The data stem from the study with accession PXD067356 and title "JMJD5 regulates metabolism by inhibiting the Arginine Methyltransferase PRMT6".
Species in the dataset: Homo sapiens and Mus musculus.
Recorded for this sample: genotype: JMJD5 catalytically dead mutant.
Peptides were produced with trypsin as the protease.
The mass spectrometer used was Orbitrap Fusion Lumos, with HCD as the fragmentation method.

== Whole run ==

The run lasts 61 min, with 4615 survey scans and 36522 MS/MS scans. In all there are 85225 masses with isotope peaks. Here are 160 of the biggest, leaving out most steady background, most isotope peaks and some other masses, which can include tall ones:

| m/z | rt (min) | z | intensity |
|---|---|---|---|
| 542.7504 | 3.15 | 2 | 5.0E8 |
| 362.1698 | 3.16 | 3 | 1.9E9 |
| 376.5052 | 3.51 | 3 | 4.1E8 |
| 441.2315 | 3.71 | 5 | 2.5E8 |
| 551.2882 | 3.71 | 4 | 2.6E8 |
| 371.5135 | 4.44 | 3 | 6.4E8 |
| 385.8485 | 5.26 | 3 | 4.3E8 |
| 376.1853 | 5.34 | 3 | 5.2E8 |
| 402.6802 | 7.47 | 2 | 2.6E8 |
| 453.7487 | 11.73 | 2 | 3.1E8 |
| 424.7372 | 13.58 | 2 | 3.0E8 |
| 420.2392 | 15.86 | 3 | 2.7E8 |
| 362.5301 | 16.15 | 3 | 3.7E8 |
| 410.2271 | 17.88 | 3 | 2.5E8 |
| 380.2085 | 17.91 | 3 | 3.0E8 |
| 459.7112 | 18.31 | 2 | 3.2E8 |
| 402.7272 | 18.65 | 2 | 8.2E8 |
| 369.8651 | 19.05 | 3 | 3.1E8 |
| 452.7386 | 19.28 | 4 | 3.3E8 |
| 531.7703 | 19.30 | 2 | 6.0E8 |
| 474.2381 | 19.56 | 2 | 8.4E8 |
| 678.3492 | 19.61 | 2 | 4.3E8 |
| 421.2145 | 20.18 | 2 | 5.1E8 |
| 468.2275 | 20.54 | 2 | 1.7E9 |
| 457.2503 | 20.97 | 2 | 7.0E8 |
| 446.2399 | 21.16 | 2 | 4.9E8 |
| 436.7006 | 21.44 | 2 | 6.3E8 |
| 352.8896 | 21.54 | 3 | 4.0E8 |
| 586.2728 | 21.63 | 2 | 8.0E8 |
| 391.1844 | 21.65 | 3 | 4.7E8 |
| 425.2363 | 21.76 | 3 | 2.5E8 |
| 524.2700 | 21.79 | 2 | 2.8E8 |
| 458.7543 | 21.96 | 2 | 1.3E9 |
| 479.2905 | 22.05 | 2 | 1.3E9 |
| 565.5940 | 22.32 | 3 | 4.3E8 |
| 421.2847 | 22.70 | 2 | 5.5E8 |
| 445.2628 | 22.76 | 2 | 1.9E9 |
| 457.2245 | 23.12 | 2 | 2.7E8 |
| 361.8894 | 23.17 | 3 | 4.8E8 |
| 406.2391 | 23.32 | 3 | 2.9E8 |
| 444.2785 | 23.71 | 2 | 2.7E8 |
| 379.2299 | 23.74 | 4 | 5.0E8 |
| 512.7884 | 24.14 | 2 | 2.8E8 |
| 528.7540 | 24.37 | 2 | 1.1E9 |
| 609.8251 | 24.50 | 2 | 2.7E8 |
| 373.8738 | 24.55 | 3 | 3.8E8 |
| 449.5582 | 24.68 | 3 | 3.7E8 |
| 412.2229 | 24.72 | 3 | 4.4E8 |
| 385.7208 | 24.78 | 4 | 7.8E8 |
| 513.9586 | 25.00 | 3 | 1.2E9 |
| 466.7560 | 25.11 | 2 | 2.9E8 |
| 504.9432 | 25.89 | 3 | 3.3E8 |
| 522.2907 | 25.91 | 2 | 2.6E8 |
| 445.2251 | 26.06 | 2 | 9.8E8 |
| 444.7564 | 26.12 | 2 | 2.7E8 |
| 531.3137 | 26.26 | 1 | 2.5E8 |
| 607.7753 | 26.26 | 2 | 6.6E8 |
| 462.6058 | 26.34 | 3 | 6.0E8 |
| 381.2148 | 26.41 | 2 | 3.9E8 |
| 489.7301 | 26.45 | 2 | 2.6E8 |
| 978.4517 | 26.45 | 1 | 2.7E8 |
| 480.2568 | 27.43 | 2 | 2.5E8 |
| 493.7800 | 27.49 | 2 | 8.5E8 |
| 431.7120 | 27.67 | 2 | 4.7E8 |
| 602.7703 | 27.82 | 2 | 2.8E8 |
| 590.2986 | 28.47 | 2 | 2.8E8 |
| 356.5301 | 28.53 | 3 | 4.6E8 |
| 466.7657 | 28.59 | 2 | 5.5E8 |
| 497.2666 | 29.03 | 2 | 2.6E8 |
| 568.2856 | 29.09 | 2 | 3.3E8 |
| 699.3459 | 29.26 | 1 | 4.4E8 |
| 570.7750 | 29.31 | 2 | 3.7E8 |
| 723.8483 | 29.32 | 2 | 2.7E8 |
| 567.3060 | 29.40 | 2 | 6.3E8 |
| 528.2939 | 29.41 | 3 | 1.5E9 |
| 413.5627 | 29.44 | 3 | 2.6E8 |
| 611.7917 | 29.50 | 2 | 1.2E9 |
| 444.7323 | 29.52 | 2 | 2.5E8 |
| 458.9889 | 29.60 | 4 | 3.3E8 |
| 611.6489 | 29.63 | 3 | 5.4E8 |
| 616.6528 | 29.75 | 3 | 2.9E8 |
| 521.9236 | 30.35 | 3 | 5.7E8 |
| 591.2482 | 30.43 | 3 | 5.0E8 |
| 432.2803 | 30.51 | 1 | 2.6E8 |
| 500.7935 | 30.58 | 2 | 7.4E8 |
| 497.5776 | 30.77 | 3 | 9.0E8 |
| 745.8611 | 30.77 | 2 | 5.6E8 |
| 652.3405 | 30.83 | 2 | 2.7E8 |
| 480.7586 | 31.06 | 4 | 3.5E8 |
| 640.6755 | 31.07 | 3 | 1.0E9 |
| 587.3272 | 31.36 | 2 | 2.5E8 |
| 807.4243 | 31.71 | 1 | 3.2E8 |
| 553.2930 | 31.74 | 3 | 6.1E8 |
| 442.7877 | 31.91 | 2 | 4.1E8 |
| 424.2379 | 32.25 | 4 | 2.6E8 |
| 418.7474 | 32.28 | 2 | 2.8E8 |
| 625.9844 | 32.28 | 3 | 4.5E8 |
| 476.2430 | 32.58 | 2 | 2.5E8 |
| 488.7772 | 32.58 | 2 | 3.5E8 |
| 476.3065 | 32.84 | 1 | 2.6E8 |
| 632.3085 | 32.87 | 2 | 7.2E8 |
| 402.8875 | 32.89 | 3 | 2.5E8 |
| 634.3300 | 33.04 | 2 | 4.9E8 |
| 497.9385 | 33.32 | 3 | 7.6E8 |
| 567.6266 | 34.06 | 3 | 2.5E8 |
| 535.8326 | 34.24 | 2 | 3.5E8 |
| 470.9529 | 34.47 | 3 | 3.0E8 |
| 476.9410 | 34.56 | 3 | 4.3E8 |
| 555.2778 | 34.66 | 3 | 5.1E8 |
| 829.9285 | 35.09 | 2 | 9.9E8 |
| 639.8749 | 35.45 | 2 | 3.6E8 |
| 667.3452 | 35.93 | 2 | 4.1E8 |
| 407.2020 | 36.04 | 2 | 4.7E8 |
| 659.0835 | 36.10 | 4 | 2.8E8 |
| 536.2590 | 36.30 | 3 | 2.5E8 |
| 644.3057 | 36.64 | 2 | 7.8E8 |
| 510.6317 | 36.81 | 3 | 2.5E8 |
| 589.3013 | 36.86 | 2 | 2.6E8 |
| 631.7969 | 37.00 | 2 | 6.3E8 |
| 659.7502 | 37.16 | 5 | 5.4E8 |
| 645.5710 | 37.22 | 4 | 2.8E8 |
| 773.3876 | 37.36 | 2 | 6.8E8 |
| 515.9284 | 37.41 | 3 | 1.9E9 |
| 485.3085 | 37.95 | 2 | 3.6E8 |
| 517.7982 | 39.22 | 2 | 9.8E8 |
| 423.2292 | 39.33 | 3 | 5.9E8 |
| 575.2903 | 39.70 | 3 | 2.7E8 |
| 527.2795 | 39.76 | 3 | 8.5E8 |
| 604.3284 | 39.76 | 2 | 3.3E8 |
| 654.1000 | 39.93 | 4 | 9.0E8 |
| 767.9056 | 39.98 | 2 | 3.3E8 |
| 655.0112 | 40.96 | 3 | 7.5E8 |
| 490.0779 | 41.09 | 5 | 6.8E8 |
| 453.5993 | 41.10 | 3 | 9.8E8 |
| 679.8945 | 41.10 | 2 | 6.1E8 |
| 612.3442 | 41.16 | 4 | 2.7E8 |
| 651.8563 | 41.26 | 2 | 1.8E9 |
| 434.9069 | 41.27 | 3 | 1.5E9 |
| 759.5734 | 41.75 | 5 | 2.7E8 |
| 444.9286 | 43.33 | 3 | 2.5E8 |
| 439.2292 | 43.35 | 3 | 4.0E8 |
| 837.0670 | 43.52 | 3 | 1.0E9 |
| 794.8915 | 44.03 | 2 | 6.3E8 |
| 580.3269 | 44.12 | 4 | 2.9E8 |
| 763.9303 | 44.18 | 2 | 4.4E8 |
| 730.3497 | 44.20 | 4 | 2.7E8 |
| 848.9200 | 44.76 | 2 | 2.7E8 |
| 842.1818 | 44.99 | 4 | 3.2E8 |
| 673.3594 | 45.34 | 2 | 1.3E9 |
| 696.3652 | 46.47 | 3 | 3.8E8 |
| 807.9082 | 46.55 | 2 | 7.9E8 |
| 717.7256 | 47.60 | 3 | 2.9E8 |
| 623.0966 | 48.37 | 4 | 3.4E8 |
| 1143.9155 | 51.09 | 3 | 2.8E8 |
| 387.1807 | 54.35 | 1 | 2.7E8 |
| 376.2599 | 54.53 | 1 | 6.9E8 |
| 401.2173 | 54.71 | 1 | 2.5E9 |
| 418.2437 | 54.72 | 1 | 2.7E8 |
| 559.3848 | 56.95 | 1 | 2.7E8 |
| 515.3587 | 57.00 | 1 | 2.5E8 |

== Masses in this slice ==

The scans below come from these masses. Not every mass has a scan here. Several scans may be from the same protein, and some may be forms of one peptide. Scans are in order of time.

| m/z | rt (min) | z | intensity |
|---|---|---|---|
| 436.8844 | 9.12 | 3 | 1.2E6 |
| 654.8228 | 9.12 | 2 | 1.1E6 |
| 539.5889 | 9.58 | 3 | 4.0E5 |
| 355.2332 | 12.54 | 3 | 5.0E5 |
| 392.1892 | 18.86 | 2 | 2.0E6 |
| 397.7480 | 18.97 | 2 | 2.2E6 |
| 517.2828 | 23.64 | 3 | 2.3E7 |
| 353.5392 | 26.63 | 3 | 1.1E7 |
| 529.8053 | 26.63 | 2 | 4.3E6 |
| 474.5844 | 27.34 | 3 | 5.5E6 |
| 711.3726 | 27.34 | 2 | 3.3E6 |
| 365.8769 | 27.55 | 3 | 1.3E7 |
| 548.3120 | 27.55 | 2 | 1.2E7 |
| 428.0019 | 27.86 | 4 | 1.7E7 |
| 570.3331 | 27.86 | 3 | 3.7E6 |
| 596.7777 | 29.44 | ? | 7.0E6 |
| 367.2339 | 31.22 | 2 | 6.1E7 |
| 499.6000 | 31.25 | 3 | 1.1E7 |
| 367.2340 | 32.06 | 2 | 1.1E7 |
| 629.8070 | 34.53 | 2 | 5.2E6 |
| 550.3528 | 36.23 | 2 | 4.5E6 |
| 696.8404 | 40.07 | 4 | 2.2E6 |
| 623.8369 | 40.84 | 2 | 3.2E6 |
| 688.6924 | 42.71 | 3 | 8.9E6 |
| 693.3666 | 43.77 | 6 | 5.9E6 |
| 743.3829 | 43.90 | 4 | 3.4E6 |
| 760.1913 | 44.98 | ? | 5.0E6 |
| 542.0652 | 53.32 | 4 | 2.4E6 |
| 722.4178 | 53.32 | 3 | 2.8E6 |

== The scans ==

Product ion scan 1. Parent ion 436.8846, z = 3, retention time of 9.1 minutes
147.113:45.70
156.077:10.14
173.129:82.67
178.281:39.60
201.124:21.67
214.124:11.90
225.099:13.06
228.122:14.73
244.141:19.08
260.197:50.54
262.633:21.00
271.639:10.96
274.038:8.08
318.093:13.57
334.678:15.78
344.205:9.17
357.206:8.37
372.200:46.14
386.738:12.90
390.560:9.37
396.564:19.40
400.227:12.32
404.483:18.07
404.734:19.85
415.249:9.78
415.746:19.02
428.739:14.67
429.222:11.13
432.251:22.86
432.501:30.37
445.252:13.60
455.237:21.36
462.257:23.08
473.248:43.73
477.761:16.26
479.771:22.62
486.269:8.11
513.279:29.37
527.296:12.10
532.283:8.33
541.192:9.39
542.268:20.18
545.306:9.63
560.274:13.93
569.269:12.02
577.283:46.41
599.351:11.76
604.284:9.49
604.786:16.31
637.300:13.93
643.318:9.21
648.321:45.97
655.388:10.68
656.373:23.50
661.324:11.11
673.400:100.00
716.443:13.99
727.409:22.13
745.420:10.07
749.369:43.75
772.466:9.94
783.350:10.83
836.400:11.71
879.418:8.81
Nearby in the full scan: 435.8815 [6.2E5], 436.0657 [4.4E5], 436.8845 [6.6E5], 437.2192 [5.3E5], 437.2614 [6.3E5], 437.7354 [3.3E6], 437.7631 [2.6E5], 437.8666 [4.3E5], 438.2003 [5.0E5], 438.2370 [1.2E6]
Peptide call: RSQTSTADSDLK - 0.99
Protein: MAP/microtubule affinity-regulating kinase 3 (MARK3, P27448)
Explained peaks:
mz,ion
147.113,y1
228.122,b4-H2O²⁺
244.141,b2
260.197,y2
271.639,b5-H2O²⁺
318.093,int(DSD)
344.205,a3
372.200,b3
445.252,a4
455.237,b4-H2O
462.257,y4
473.248,b4
532.283,a5
542.268,b5-H2O
560.274,b5
577.283,y5
643.318,b6-H2O
648.321,y6
661.324,b6
749.369,y7
836.400,y8

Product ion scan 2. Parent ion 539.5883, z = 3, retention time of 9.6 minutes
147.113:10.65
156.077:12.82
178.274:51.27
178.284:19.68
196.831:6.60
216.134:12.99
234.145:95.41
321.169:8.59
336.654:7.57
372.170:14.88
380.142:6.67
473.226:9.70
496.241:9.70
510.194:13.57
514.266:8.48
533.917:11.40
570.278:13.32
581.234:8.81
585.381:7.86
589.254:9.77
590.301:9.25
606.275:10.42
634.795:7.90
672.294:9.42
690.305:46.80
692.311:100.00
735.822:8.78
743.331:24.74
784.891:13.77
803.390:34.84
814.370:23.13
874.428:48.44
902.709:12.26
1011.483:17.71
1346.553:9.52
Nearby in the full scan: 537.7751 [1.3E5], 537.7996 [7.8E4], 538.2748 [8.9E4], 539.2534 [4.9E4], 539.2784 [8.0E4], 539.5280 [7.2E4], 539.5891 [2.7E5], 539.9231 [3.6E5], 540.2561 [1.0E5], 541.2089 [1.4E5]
Peptide call: SREESTIAHQEDSK - 0.99
Protein: Treslin (TICRR, Q7Z2Z1)
Explained peaks:
mz,ion
147.113,y1
216.134,y2-H2O
234.145,y2
336.654,b6-H2O²⁺
372.170,y6²⁺
510.194,int(HQED)
533.917,precursor-NH3³⁺
570.278,b10²⁺
589.254,b5
606.275,y5
634.795,b11²⁺
672.294,b6-H2O
690.305,b6
692.311,b12²⁺
735.822,b13²⁺
743.331,y6
803.390,b7
814.370,y7
874.428,b8
1011.483,b9

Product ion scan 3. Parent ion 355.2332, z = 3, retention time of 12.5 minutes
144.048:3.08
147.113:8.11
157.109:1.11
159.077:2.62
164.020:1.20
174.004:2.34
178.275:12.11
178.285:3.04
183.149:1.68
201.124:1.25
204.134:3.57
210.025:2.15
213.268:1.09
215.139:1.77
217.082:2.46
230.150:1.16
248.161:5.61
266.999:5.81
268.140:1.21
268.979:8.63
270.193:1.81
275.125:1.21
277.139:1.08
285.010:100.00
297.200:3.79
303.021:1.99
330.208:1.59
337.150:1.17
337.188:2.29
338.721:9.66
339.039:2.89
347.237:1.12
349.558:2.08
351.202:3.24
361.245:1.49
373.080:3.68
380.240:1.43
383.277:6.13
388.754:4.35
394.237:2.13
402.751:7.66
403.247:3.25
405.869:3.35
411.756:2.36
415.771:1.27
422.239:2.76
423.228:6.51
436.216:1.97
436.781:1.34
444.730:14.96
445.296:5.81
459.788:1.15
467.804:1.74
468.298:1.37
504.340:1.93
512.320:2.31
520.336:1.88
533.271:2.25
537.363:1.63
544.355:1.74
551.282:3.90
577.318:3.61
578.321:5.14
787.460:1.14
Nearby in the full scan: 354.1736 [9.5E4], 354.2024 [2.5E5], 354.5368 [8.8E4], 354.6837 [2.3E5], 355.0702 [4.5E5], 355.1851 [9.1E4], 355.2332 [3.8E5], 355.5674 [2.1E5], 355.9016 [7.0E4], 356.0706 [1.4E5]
Peptide call: RLLHRQIK - 0.90
Protein: Treslin (TICRR, Q7Z2Z1)
Explained peaks:
mz,ion
147.113,y1
270.193,b2
330.208,b5-NH3²⁺
338.721,b5²⁺
349.558,precursor-NH3³⁺
383.277,b3
394.237,b6-NH3²⁺
402.751,b6²⁺
520.336,b4
544.355,y4
787.460,b6-NH3

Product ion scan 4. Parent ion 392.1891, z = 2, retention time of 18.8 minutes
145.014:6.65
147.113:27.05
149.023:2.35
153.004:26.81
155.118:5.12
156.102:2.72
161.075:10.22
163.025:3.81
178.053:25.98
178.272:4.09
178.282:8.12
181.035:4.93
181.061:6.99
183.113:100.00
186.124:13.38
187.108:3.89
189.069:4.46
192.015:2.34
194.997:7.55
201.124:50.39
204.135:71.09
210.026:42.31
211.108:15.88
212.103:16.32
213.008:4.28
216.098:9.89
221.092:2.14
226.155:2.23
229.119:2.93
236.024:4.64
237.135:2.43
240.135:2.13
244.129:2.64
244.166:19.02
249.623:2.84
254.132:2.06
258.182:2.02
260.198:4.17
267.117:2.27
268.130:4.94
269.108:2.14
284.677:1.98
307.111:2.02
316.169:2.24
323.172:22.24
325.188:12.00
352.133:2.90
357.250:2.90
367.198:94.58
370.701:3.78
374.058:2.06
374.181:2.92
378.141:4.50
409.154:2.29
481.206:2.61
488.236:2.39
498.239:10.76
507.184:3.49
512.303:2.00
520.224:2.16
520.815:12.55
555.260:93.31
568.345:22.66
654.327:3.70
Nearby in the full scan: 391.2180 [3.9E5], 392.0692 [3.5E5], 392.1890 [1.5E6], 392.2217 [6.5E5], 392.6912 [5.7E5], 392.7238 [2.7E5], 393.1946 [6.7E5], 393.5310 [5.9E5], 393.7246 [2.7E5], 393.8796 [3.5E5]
Peptide call: EVGMYGK - 0.99
Protein: DNA damage-binding protein 1 (DDB1, Q16531)
Explained peaks:
mz,ion
147.113,y1
161.075,int(GM-CO)
186.124,y2-H2O
187.108,y2-NH3
189.069,int(GM)
201.124,a2
204.135,y2
211.108,b2-H2O
221.092,int(YG)
229.119,b2
249.623,y4²⁺
268.130,b3-H2O
352.133,int(GMY)
367.198,y3
409.154,int(GMYG)
498.239,y4
555.260,y5
654.327,y6

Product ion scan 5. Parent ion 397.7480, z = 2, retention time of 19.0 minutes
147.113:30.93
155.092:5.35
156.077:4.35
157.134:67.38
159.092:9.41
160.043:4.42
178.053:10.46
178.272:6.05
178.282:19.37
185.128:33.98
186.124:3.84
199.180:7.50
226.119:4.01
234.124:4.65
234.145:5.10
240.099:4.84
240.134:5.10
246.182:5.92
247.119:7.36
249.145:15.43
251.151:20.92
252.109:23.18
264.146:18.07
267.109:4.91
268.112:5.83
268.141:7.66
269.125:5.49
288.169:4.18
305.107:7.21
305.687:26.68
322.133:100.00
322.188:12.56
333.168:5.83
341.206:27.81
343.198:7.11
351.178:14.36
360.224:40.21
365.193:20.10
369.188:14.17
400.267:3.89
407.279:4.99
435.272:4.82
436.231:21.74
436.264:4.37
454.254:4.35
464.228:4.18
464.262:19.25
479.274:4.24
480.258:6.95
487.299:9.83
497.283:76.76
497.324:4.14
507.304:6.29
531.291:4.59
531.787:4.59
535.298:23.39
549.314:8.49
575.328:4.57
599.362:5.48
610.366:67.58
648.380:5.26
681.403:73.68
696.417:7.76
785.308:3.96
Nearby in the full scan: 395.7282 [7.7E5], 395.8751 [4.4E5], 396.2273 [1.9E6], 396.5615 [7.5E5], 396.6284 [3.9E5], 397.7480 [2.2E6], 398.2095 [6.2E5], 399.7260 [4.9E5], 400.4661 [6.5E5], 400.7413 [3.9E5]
Peptide call: LALHNVK - 0.99
Protein: DmX-like protein 2 (DMXL2, Q8TDJ6)
Explained peaks:
mz,ion
147.113,y1
157.134,a2
185.128,b2
246.182,y2
249.145,y4²⁺
251.151,int(LH)
252.109,int(HN)
305.687,y5²⁺
322.188,int(ALH)
341.206,y6²⁺
343.198,y3-NH3
351.178,int(HNV)
360.224,y3
365.193,int(LHN)
407.279,a4
435.272,b4
436.231,int(ALHN)
464.262,int(LHNV)
479.274,y4-H2O
480.258,y4-NH3
497.283,y4
549.314,b5
610.366,y5
648.380,b6
681.403,y6

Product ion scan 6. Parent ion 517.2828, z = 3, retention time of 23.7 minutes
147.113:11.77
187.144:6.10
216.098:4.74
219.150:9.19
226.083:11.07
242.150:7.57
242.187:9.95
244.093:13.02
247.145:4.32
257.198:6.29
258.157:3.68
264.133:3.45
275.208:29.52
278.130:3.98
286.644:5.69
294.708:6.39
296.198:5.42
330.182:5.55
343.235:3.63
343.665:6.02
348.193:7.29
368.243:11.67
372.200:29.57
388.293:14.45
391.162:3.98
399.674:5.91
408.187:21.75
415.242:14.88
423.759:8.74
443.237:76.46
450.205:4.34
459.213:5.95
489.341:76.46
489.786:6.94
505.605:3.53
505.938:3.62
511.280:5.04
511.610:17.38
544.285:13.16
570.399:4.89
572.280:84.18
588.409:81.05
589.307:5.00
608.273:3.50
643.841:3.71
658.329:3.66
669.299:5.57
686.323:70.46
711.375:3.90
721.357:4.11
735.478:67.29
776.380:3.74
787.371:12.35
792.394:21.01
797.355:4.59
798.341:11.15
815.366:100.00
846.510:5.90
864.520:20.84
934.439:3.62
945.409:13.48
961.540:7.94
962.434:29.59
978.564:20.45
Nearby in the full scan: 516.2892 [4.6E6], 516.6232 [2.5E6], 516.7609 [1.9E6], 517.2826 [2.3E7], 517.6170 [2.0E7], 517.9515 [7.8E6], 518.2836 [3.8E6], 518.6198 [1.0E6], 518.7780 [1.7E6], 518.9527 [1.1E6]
Peptide call: RTNAENEFVTIKK - 0.99
Protein: Keratin, type II cytoskeletal 1 (KRT1, P04264) (or a close relative), a common contaminant
Explained peaks:
mz,ion
147.113,y1
216.098,int(TN)
219.150,int(FV-CO)
226.083,int(EN-H2O)
242.187,int(IK)
244.093,int(EN)
247.145,int(FV)
257.198,y2-H2O
258.157,b2
275.208,y2
278.130,b5-NH3²⁺
286.644,b5²⁺
294.708,y5²⁺
330.182,int(FVT-H2O)
343.235,int(TIK)
343.665,b6²⁺
348.193,int(FVT)
368.243,y6²⁺
372.200,b3
388.293,y3
391.162,int(NEF)
399.674,b7-NH3²⁺
408.187,b7²⁺
415.242,a4
423.759,y7-H2O²⁺
443.237,b4
489.341,y4
489.786,y8²⁺
511.280,precursor-H2O³⁺
511.610,precursor-NH3³⁺
544.285,a5
570.399,y5-H2O
572.280,b5
588.409,y5
658.329,a6
669.299,b6-NH3
686.323,b6
735.478,y6
787.371,a7
797.355,b7-H2O
798.341,b7-NH3
815.366,b7
846.510,y7-H2O
864.520,y7
934.439,a8
945.409,b8-NH3
961.540,y8-NH3
962.434,b8
978.564,y8

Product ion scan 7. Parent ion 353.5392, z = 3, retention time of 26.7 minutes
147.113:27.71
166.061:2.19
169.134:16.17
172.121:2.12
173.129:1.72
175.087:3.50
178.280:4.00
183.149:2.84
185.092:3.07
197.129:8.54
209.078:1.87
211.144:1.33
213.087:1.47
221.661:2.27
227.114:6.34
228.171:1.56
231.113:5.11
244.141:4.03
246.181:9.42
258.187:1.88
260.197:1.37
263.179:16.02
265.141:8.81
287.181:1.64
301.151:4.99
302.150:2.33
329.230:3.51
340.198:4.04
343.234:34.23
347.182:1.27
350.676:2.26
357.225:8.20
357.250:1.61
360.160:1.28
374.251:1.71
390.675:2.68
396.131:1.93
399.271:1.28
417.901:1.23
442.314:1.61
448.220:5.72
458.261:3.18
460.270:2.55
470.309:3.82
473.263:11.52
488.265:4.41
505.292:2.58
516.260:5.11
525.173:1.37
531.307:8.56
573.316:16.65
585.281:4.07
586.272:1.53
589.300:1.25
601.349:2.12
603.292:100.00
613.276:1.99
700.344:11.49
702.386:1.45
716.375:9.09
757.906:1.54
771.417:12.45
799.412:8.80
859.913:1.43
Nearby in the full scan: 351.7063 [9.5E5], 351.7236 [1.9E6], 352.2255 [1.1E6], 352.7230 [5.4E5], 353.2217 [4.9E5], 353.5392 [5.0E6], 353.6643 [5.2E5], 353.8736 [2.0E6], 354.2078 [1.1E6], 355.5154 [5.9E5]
Peptide call: LSRLMDPVK - 0.99
Protein: DmX-like protein 2 (DMXL2, Q8TDJ6)
Explained peaks:
mz,ion
147.113,y1
172.121,y3²⁺
173.129,a2
228.171,y2-H2O
246.181,y2
329.230,a3
340.198,b3-NH3
343.234,y3
357.225,b3
360.160,int(LMD)
442.314,a4
458.261,y4
470.309,b4
473.263,y8²⁺
488.265,int(SRLM)
516.260,int(RLMD)
589.300,y5
601.349,b5
702.386,y6
716.375,b6

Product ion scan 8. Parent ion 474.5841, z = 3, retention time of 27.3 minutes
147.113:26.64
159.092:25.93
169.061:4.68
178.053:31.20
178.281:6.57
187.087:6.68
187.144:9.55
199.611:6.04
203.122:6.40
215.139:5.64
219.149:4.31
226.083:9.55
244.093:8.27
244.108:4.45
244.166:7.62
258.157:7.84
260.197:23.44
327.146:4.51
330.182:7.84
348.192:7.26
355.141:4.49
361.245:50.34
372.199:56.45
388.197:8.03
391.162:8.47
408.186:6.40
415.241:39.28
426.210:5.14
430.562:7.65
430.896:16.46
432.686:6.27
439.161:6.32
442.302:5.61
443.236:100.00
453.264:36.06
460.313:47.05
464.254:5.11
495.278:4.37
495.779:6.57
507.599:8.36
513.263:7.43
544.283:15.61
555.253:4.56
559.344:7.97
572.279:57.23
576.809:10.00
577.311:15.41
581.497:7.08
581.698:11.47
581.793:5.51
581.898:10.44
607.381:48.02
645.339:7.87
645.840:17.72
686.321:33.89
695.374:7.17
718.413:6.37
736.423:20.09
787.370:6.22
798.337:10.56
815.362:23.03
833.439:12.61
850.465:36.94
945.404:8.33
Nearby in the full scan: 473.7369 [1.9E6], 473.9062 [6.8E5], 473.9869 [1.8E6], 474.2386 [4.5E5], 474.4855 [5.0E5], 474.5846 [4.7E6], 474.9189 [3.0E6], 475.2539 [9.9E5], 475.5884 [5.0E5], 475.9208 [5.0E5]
Relative to scan 6, this peptide measures about 128.10 Da lighter. Shared peaks include that scan's b2, b3, b4, b5, b6, b7, b7²⁺ and y1. Shifted by that mass: that scan's y3 to 260.197 (y2 here), y4 to 361.245 (y3 here), y5 to 460.313 (y4 here), y6 to 607.381 (y5 here), y7 to 736.423 (y6 here).
Peptide call: RTNAENEFVTIK - 0.99
Protein: Keratin, type II cytoskeletal 1 (KRT1, P04264) (or a close relative), a common contaminant
Explained peaks:
mz,ion
147.113,y1
187.144,int(TI-CO)
215.139,int(TI)
226.083,int(EN-H2O)
244.093,int(EN)
258.157,b2
260.197,y2
330.182,int(FVT-H2O)
348.192,int(FVT)
361.245,y3
372.199,b3
391.162,int(NEF)
408.186,b7²⁺
415.241,a4
426.210,b4-NH3
442.302,y4-H2O
443.236,b4
460.313,y4
544.283,a5
555.253,b5-NH3
572.279,b5
607.381,y5
686.321,b6
718.413,y6-H2O
736.423,y6
787.370,a7
798.337,b7-NH3
815.362,b7
833.439,y7-NH3
850.465,y7
945.404,b8-NH3

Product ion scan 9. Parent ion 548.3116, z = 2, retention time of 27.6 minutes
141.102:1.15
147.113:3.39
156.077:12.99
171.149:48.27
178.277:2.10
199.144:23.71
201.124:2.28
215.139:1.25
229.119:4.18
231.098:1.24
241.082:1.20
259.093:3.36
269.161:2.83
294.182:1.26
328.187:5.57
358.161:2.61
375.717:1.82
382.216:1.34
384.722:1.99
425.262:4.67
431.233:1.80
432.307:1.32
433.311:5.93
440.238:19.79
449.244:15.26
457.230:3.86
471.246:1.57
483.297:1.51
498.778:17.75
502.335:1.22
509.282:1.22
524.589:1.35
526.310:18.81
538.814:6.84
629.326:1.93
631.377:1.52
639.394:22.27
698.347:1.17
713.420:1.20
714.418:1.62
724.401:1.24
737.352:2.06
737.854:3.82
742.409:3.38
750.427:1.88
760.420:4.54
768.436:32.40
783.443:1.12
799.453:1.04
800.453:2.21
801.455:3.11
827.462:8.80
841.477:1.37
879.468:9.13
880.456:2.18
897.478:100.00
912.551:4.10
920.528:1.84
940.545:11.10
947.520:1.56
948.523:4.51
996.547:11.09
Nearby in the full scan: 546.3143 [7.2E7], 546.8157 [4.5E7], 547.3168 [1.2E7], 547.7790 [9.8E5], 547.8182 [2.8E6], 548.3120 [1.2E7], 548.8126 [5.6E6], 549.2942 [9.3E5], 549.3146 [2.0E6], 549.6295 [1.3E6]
Peptide call: VVEELTRIH - 0.99
Protein: DNA damage-binding protein 1 (DDB1, Q16531)
Explained peaks:
mz,ion
156.077,y1
171.149,a2
199.144,b2
201.124,int(VE-CO)
215.139,int(LT)
229.119,int(VE)
231.098,int(EE-CO)
241.082,int(EE-H2O)
259.093,int(EE)
269.161,y2
328.187,b3
358.161,int(VEE)
375.717,y6-H2O²⁺
384.722,y6²⁺
425.262,y3
440.238,y7-H2O²⁺
449.244,y7²⁺
457.230,b4
471.246,int(VEEL)
498.778,y8²⁺
509.282,y4-NH3
526.310,y4
639.394,y5
750.427,y6-H2O
768.436,y6
827.462,b7
879.468,y7-H2O
880.456,y7-NH3
897.478,y7
912.551,a8
940.545,b8
996.547,y8

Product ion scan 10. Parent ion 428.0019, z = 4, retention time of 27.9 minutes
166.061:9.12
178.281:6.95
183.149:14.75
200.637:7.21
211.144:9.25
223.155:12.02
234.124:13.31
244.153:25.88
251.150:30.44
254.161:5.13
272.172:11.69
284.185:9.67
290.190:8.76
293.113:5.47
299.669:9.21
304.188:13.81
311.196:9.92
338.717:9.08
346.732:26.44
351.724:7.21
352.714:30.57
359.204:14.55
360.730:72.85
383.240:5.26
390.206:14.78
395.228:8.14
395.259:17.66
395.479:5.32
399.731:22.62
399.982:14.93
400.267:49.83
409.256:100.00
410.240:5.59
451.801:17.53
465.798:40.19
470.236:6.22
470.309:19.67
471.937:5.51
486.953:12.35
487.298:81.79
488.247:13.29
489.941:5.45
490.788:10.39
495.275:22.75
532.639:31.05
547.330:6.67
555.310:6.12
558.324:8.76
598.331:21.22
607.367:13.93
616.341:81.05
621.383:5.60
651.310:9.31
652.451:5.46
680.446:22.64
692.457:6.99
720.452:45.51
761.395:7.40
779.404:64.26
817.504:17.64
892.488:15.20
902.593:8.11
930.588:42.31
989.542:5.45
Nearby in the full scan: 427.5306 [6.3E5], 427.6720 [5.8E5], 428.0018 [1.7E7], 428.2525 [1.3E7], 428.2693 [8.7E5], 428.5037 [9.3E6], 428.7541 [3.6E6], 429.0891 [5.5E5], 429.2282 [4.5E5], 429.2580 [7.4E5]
Peptide call: LHIRTVPLYESPRK - 0.99
Protein: DNA damage-binding protein 1 (DDB1, Q16531)
Explained peaks:
mz,ion
183.149,int(PL-CO)
200.637,y3²⁺
211.144,int(PL)
223.155,a2
244.153,y4²⁺
251.150,b2
254.161,int(PR)
293.113,int(YE)
299.669,y5-H2O²⁺
311.196,b5²⁺
351.724,b6-H2O²⁺
360.730,b6²⁺
383.240,y3-NH3
390.206,y6²⁺
399.731,y13⁴⁺
399.982,y13⁴⁺+i
400.267,y3
409.256,b7²⁺
465.798,b8²⁺
470.236,int(ESPR)
470.309,int(IRTV)
486.953,y12³⁺
487.298,y4
495.275,y8²⁺
532.639,y13³⁺
547.330,b9²⁺
598.331,y5-H2O
616.341,y5
621.383,b5
692.457,a6
720.452,b6
761.395,y6-H2O
779.404,y6
817.504,b7
892.488,y7
902.593,a8
930.588,b8
989.542,y8

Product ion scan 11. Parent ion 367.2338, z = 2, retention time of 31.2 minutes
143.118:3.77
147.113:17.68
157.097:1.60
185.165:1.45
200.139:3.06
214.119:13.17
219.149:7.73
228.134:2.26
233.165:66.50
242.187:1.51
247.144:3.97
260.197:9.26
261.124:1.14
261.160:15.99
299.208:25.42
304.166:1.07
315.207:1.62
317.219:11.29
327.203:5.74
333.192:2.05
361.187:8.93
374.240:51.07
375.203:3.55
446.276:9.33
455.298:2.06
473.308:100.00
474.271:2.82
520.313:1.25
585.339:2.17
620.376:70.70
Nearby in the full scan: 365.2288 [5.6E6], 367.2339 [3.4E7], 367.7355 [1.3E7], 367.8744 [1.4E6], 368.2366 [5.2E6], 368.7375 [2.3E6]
Peptide call: IFVGGIK - 0.90
Explained peaks:
mz,ion
147.113,y1
157.097,int(VG)
214.119,int(VGG)
219.149,int(FV-CO)
228.134,int(GGI)
233.165,a2
242.187,y2-H2O
247.144,int(FV)
260.197,y2
261.160,b2
299.208,y3-H2O
304.166,int(FVG)
317.219,y3
327.203,int(VGGI)
361.187,int(FVGG)
374.240,y4
446.276,a5
473.308,y5
474.271,b5
620.376,y6

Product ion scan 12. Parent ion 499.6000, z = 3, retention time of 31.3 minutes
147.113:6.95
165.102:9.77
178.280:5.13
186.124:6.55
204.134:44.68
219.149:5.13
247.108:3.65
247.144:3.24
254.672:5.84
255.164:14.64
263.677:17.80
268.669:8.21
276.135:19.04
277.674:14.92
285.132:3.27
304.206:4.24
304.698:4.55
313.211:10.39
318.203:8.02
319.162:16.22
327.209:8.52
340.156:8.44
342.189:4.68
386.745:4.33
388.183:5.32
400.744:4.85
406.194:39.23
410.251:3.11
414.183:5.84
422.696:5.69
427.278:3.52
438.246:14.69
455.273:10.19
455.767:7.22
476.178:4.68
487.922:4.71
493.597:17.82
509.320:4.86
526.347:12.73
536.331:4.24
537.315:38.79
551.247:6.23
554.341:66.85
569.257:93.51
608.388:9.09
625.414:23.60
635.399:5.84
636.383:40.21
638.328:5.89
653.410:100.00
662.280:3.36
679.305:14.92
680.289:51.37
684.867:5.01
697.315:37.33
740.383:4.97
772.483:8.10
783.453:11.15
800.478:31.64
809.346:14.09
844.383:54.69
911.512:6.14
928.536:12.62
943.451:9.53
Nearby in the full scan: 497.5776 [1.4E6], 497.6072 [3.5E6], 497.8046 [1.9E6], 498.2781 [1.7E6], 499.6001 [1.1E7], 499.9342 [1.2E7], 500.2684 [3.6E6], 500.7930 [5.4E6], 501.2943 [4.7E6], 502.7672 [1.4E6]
Peptide call: QGRIVVFQYSDGK - 0.99
Protein: DNA damage-binding protein 1 (DDB1, Q16531)
Explained peaks:
mz,ion
147.113,y1
186.124,y2-H2O
204.134,y2
219.149,int(VF-CO)
247.144,int(VF)
268.669,b5-H2O²⁺
276.135,int(FQ)
277.674,b5²⁺
285.132,y5²⁺
318.203,b6-H2O²⁺
319.162,y3
327.209,b6²⁺
340.156,y6-H2O²⁺
342.189,b3
388.183,y4-H2O
400.744,b7²⁺
406.194,y4
414.183,y7-NH3²⁺
422.696,y7²⁺
427.278,a4
438.246,b4-NH3
455.273,b4
455.767,b8-H2O²⁺
493.597,precursor-H2O³⁺
526.347,a5
536.331,b5-H2O
537.315,b5-NH3
551.247,y5-H2O
554.341,b5
569.257,y5
625.414,a6
635.399,b6-H2O
636.383,b6-NH3
638.328,b11-H2O²⁺
653.410,b6
679.305,y6-H2O
680.289,y6-NH3
684.867,y12²⁺
697.315,y6
772.483,a7
783.453,b7-NH3
800.478,b7
844.383,y7
911.512,b8-NH3
928.536,b8
943.451,y8

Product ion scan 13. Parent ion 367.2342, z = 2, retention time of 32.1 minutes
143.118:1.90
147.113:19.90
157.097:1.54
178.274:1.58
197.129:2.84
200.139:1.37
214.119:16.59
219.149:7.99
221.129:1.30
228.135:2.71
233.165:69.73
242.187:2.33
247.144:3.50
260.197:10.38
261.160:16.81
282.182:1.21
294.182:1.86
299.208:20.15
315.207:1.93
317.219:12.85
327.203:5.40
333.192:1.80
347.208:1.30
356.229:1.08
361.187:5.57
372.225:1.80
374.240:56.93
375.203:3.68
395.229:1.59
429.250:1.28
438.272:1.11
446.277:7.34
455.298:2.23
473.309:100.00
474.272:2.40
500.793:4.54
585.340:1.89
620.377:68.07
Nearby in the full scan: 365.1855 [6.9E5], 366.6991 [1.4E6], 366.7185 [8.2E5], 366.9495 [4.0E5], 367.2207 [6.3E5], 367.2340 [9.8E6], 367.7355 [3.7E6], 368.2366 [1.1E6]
Same precursor as scan 11. Shared peaks include that scan's b2, b5, y1, y2, y3, y4, y5 and y6.
Peptide call: IFVGGIK - 0.90
Explained peaks:
mz,ion
147.113,y1
157.097,int(VG)
214.119,int(VGG)
219.149,int(FV-CO)
228.135,int(GGI)
233.165,a2
242.187,y2-H2O
247.144,int(FV)
260.197,y2
261.160,b2
299.208,y3-H2O
317.219,y3
327.203,int(VGGI)
356.229,y4-H2O
361.187,int(FVGG)
374.240,y4
446.277,a5
473.309,y5
474.272,b5
620.377,y6

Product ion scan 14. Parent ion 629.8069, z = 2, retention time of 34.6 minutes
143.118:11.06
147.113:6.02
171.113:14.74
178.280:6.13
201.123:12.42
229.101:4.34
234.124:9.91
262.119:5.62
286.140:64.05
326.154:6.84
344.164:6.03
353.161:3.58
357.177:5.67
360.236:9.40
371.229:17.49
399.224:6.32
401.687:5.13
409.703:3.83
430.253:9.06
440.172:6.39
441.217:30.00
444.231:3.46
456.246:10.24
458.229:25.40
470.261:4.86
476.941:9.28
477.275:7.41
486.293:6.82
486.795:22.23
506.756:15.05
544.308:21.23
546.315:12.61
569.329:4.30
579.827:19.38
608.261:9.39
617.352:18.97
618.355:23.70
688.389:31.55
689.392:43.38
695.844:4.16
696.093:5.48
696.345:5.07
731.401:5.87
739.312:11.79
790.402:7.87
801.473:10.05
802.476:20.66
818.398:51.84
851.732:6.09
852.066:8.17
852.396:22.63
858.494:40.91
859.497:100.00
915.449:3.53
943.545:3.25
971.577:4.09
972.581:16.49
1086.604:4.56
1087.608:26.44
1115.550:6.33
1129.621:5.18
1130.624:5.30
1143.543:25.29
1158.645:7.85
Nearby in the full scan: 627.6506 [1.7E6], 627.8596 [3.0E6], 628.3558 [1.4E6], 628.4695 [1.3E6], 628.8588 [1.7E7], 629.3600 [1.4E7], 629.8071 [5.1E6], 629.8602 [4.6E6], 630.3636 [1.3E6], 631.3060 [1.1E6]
Peptide call: AAC[Carbamidomethyl]HPAPLPPMP - 0.99
Protein: Sorting nexin-22 (SNX22, Q96L94)
Explained peaks:
mz,ion
229.101,y2-H2O
326.154,y3-H2O
344.164,y3
353.161,b7²⁺
409.703,b8²⁺
440.172,b4
441.217,y4
458.229,b9²⁺
506.756,b10²⁺
608.261,b6
790.402,a8
818.398,b8
915.449,b9
1115.550,a11
1143.543,b11

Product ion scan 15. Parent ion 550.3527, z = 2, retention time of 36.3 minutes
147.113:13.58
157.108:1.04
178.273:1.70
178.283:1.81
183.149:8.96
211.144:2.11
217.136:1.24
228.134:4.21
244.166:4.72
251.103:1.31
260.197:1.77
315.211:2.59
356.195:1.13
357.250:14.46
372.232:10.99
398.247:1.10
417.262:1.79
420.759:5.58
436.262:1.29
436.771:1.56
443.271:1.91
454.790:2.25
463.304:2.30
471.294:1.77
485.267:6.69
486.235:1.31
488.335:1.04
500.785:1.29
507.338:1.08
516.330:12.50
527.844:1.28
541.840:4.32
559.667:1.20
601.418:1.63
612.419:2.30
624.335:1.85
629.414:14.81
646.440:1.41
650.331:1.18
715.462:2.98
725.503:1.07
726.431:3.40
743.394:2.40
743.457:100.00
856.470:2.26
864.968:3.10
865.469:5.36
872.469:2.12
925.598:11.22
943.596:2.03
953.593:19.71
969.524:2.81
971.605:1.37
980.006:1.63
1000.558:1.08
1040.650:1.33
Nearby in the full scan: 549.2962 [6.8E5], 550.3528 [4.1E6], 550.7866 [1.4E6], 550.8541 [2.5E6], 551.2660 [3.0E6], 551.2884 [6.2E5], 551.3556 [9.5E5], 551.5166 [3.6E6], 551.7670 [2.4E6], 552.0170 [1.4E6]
Peptide call: RFLVLNPIK - 0.99
Protein: MAP/microtubule affinity-regulating kinase 3 (MARK3, P27448)
Explained peaks:
mz,ion
147.113,y1
183.149,int(PI-CO)
211.144,int(PI)
228.134,int(LN)
260.197,y2
315.211,b5²⁺
357.250,y3
372.232,b6²⁺
417.262,b3
420.759,b7²⁺
471.294,y4
488.335,a4
516.330,b4
541.840,precursor-NH3²⁺
601.418,a5
629.414,b5
715.462,a6
726.431,b6-NH3
743.457,b6
925.598,a8
943.596,y8
953.593,b8

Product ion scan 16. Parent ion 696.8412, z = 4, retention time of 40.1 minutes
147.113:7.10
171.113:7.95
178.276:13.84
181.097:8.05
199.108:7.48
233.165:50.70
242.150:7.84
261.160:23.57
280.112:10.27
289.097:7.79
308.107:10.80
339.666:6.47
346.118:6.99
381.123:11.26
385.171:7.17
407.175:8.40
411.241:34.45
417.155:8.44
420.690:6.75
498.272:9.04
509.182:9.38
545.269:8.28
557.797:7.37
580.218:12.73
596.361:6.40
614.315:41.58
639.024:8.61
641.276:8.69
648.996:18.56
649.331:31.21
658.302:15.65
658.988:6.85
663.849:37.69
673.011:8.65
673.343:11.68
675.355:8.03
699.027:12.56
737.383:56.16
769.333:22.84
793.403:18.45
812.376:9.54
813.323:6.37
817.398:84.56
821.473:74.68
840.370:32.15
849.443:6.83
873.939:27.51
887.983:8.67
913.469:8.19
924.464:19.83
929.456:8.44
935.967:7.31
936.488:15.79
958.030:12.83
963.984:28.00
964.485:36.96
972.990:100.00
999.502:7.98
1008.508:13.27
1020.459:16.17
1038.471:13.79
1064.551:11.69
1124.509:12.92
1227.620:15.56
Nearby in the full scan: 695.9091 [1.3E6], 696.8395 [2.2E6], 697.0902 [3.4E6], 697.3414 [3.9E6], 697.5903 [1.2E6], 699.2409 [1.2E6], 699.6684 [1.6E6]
Peptide call: FLYGC[Carbamidomethyl]QAPTIC[Carbamidomethyl]FVYQDPQGRHVK - 0.99
Protein: DNA damage-binding protein 1 (DDB1, Q16531)
Explained peaks:
mz,ion
147.113,y1
171.113,int(PT-CO)
181.097,int(PT-H2O)
199.108,int(PT)
233.165,a2
261.160,b2
280.112,int(C[Carbamidomethyl]F-CO)
289.097,int(C[Carbamidomethyl]Q)
308.107,int(C[Carbamidomethyl]F)
346.118,int(GC[Carbamidomethyl]Q)
381.123,int(YGC[Carbamidomethyl])
407.175,int(C[Carbamidomethyl]FV)
411.241,y7²⁺
417.155,int(GC[Carbamidomethyl]QA)
509.182,int(YGC[Carbamidomethyl]Q)
545.269,y13³⁺
596.361,y5
614.315,y10²⁺
641.276,b5
648.996,y16³⁺
649.331,y16³⁺+i
663.849,y11²⁺
737.383,y12²⁺
769.333,b6
812.376,a7
817.398,y13²⁺
821.473,y7
840.370,b7
873.939,y14²⁺
924.464,y15²⁺
963.984,y16-H2O²⁺
964.485,y16-NH3²⁺
972.990,y16²⁺
999.502,y17-H2O²⁺
1008.508,y17²⁺
1020.459,b9-H2O
1038.471,b9
1064.551,y9
1227.620,y10

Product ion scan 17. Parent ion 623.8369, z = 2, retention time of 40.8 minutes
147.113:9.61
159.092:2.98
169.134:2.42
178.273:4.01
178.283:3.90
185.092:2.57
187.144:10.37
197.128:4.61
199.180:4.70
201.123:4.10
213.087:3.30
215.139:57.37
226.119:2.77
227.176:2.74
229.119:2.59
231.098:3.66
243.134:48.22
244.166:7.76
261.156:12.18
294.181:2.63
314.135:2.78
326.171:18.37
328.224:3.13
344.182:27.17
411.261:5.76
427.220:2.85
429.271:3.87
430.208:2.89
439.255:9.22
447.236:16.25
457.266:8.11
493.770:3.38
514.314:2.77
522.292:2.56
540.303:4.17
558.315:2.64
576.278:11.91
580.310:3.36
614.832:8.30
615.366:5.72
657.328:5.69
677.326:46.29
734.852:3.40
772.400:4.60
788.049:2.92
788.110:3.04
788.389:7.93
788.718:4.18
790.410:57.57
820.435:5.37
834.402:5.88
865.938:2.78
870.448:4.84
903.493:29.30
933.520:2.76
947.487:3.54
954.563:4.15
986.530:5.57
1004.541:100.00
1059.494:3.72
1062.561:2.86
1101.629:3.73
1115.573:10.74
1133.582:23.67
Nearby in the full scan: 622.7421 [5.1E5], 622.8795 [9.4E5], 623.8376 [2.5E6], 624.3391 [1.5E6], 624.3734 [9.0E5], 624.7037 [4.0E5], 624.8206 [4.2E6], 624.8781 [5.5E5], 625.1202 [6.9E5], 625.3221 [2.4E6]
Peptide call: IETLLTEWNK - 0.99
Protein: DmX-like protein 2 (DMXL2, Q8TDJ6)
Explained peaks:
mz,ion
147.113,y1
159.092,imm. W
199.180,int(LL-CO)
213.087,int(ET-H2O)
215.139,a2
227.176,int(LL)
231.098,int(ET)
243.134,b2
261.156,y2
326.171,b3-H2O
328.224,int(TLL)
344.182,b3
429.271,a4
430.208,y3-NH3
439.255,b4-H2O
447.236,y3
457.266,b4
493.770,y8-H2O²⁺
576.278,y4
614.832,precursor-H2O²⁺
677.326,y5
772.400,y6-H2O
790.410,y6
903.493,y7
1004.541,y8
1115.573,y9-H2O
1133.582,y9

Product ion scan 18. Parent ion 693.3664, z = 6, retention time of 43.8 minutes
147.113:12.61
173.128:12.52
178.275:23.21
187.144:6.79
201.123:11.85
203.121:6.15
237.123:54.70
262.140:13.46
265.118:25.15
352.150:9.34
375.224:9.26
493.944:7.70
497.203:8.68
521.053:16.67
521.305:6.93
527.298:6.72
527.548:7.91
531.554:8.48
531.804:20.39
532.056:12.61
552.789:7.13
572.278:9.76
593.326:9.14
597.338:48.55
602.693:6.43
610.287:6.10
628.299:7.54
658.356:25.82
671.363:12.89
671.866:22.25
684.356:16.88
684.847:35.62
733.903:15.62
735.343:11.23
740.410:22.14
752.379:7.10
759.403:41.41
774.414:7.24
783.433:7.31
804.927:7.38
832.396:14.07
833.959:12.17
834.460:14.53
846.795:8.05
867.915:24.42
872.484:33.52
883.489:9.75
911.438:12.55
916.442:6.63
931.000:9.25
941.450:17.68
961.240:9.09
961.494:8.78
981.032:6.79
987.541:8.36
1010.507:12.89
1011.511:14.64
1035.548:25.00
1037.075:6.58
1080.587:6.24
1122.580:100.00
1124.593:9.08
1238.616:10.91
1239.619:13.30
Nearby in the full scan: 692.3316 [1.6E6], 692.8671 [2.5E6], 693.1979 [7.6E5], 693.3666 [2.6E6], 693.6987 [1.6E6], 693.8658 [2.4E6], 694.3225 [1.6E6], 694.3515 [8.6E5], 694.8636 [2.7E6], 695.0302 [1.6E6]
Peptide call: VTLGTQPTVLRTFRSLSTTNVFAC[Carbamidomethyl]SDRPTVIYSSNHK with an M+1 precursor - 0.60 / something unlisted - 0.40
Protein: DNA damage-binding protein 1 (DDB1, Q16531), if the peptide is right
Explained peaks:
mz,ion
147.113,y1
173.128,a2
201.123,b2
572.278,y5
735.343,y6
752.379,y13²⁺
832.396,y14²⁺
867.915,y15²⁺
941.450,y16²⁺

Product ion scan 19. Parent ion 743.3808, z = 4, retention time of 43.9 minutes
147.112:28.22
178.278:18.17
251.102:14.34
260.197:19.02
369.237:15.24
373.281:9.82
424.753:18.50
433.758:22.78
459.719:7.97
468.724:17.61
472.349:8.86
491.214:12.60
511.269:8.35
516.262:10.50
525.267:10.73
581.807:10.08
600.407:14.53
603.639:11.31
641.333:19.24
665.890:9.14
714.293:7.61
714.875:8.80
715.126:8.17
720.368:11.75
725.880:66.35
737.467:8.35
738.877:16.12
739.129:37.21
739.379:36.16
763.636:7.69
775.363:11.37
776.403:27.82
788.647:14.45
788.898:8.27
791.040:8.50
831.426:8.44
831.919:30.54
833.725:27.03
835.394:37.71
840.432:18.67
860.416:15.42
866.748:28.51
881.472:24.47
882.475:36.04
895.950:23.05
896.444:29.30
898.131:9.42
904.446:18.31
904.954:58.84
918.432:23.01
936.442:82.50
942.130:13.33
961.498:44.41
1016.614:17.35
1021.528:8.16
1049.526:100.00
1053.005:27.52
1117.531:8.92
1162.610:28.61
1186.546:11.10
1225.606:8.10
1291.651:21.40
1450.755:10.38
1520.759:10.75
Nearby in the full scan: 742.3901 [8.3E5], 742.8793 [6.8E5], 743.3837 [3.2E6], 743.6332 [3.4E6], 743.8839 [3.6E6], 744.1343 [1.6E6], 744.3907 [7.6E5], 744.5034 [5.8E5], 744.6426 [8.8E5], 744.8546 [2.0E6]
Peptide call: DYTRALDTLLEQTPKEDDEHQVIIK - 0.99
Protein: DmX-like protein 2 (DMXL2, Q8TDJ6)
Explained peaks:
mz,ion
147.112,y1
251.102,a2
260.197,y2
369.237,y6²⁺
373.281,y3
424.753,y7-H2O²⁺
433.758,y7²⁺
459.719,b8-H2O²⁺
468.724,b8²⁺
472.349,y4
516.262,b9-H2O²⁺
525.267,b9²⁺
581.807,b10²⁺
600.407,y5
603.639,y15³⁺
641.333,y16³⁺
714.293,int(PKEDDE)
720.368,b6
725.880,y12²⁺
737.467,y6
738.877,precursor-H2O⁴⁺
739.129,precursor-NH3⁴⁺
739.379,precursor-NH3⁴⁺+i
776.403,y13²⁺
791.040,b20³⁺
831.426,y14-H2O²⁺
831.919,y14-NH3²⁺
833.725,b21³⁺
835.394,b7
840.432,y14²⁺
866.748,b22³⁺
895.950,y15-H2O²⁺
896.444,y15-NH3²⁺
904.446,b23³⁺
904.954,y15²⁺
918.432,b8-H2O
936.442,b8
942.130,b24³⁺
961.498,y16²⁺
1021.528,a9
1049.526,b9
1053.005,b18²⁺
1117.531,b19²⁺
1162.610,b10
1225.606,y10
1291.651,b11
1450.755,y12
1520.759,b13

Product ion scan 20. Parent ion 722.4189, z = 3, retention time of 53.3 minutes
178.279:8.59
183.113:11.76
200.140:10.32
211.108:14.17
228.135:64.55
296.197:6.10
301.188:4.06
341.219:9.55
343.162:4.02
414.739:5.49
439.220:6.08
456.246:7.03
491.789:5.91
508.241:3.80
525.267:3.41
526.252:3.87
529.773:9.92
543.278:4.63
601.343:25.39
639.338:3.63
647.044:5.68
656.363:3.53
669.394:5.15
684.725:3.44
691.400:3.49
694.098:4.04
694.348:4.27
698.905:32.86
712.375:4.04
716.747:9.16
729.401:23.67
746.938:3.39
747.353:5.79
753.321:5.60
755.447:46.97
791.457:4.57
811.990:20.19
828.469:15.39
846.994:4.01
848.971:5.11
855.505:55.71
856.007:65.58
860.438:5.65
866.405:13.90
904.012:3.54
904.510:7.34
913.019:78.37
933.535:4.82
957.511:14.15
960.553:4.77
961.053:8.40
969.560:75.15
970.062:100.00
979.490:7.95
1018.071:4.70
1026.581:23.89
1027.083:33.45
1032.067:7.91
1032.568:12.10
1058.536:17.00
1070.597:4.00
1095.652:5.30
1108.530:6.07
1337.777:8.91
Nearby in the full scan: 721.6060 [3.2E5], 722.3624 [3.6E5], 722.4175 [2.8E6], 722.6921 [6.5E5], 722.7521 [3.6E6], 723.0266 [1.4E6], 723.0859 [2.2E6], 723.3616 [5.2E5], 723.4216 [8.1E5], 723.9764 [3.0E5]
Peptide call: LNLDSIIGRLLEVQGSRPGK - 0.99
Protein: Serine/threonine-protein phosphatase PP1-alpha catalytic subunit (PPP1CA, P62136)
Explained peaks:
mz,ion
200.140,a2
211.108,b2-NH3
228.135,b2
301.188,y3
341.219,b3
343.162,int(NLD)
414.739,y8²⁺
439.220,b4-NH3
456.246,b4
491.789,b9²⁺
525.267,b5-H2O
526.252,b5-NH3
543.278,b5
601.343,y6
639.338,b6-NH3
656.363,b6
669.394,b12²⁺
684.725,y19³⁺
698.905,y13²⁺
712.375,y7-NH3
716.747,precursor-NH3³⁺
729.401,y7
746.938,y14-NH3²⁺
755.447,y14²⁺
811.990,y15²⁺
828.469,y8
846.994,y16-NH3²⁺
855.505,y16²⁺
856.007,y16²⁺+i
904.012,y17-H2O²⁺
904.510,y17-NH3²⁺
913.019,y17²⁺
957.511,y9
960.553,y18-H2O²⁺
961.053,y18-NH3²⁺
969.560,y18²⁺
970.062,y18²⁺+i
1018.071,y19-NH3²⁺
1026.581,y19²⁺
1027.083,y19²⁺+i
1070.597,y10
1095.652,b10
1337.777,b12

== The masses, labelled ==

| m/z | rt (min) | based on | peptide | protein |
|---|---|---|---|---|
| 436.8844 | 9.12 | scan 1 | RSQTSTADSDLK | MARK3 |
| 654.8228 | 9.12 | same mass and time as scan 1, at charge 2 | RSQTSTADSDLK | MARK3 |
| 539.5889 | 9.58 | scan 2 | SREESTIAHQEDSK | TICRR |
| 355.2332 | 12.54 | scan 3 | RLLHRQIK | TICRR |
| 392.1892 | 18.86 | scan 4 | EVGMYGK | DDB1 |
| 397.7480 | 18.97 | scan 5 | LALHNVK | DMXL2 |
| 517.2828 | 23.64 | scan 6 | RTNAENEFVTIKK | KRT1 (or a close relative), a contaminant |
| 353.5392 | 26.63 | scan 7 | LSRLMDPVK | DMXL2 |
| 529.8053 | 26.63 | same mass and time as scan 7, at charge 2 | LSRLMDPVK | DMXL2 |
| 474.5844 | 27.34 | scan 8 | RTNAENEFVTIK | KRT1 (or a close relative), a contaminant |
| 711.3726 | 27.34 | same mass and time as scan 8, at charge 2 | RTNAENEFVTIK | KRT1 (or a close relative), a contaminant |
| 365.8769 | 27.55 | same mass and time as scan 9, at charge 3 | VVEELTRIH | DDB1 |
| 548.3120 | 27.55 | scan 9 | VVEELTRIH | DDB1 |
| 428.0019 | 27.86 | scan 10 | LHIRTVPLYESPRK | DDB1 |
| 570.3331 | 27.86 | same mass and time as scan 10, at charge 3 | LHIRTVPLYESPRK | DDB1 |
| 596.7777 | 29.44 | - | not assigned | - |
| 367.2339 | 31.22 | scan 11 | IFVGGIK | - |
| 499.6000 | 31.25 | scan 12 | QGRIVVFQYSDGK | DDB1 |
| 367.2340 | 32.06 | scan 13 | IFVGGIK | - |
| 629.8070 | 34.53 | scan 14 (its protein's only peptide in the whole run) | AAC[Carbamidomethyl]HPAPLPPMP | SNX22 (rests on one peptide) |
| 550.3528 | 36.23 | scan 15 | RFLVLNPIK | MARK3 |
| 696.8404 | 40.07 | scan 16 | FLYGC[Carbamidomethyl]QAPTIC[Carbamidomethyl]FVYQDPQGRHVK | DDB1 |
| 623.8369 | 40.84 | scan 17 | IETLLTEWNK | DMXL2 |
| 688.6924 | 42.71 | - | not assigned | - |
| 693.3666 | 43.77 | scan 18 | VTLGTQPTVLRTFRSLSTTNVFAC[Carbamidomethyl]SDRPTVIYSSNHK with an M+1 precursor (uncertain) | DDB1, if the peptide is right |
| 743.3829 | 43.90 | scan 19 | DYTRALDTLLEQTPKEDDEHQVIIK | DMXL2 |
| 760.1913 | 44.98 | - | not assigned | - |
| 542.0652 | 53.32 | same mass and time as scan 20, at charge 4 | LNLDSIIGRLLEVQGSRPGK | PPP1CA |
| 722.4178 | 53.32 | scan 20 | LNLDSIIGRLLEVQGSRPGK | PPP1CA |

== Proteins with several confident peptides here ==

- Scans 1 and 15: 2 peptides of MAP/microtubule affinity-regulating kinase 3 (MARK3, P27448). These scans cover residues 286-294 and 435-446 of its 753 residues.
- Scans 2 and 3: 2 peptides of Treslin (TICRR, Q7Z2Z1). These scans cover residues 545-558 and 978-985 of its 1910 residues.
- Scans 4, 9, 10, 12 and 16: 5 peptides of DNA damage-binding protein 1 (DDB1, Q16531). These scans cover residues 54-60, 169-191, 710-723, 845-857 and 1132-1140 of its 1140 residues. Scan 18 may belong here too.
- Scans 5, 7, 17 and 19: 4 peptides of DmX-like protein 2 (DMXL2, Q8TDJ6). These scans cover residues 495-504, 689-697, 1807-1831 and 2517-2523 of its 3036 residues.
- Scans 6 and 8: 2 peptides of Keratin, type II cytoskeletal 1 (KRT1, P04264), a common contaminant. These scans cover residues 277-289 of its 644 residues.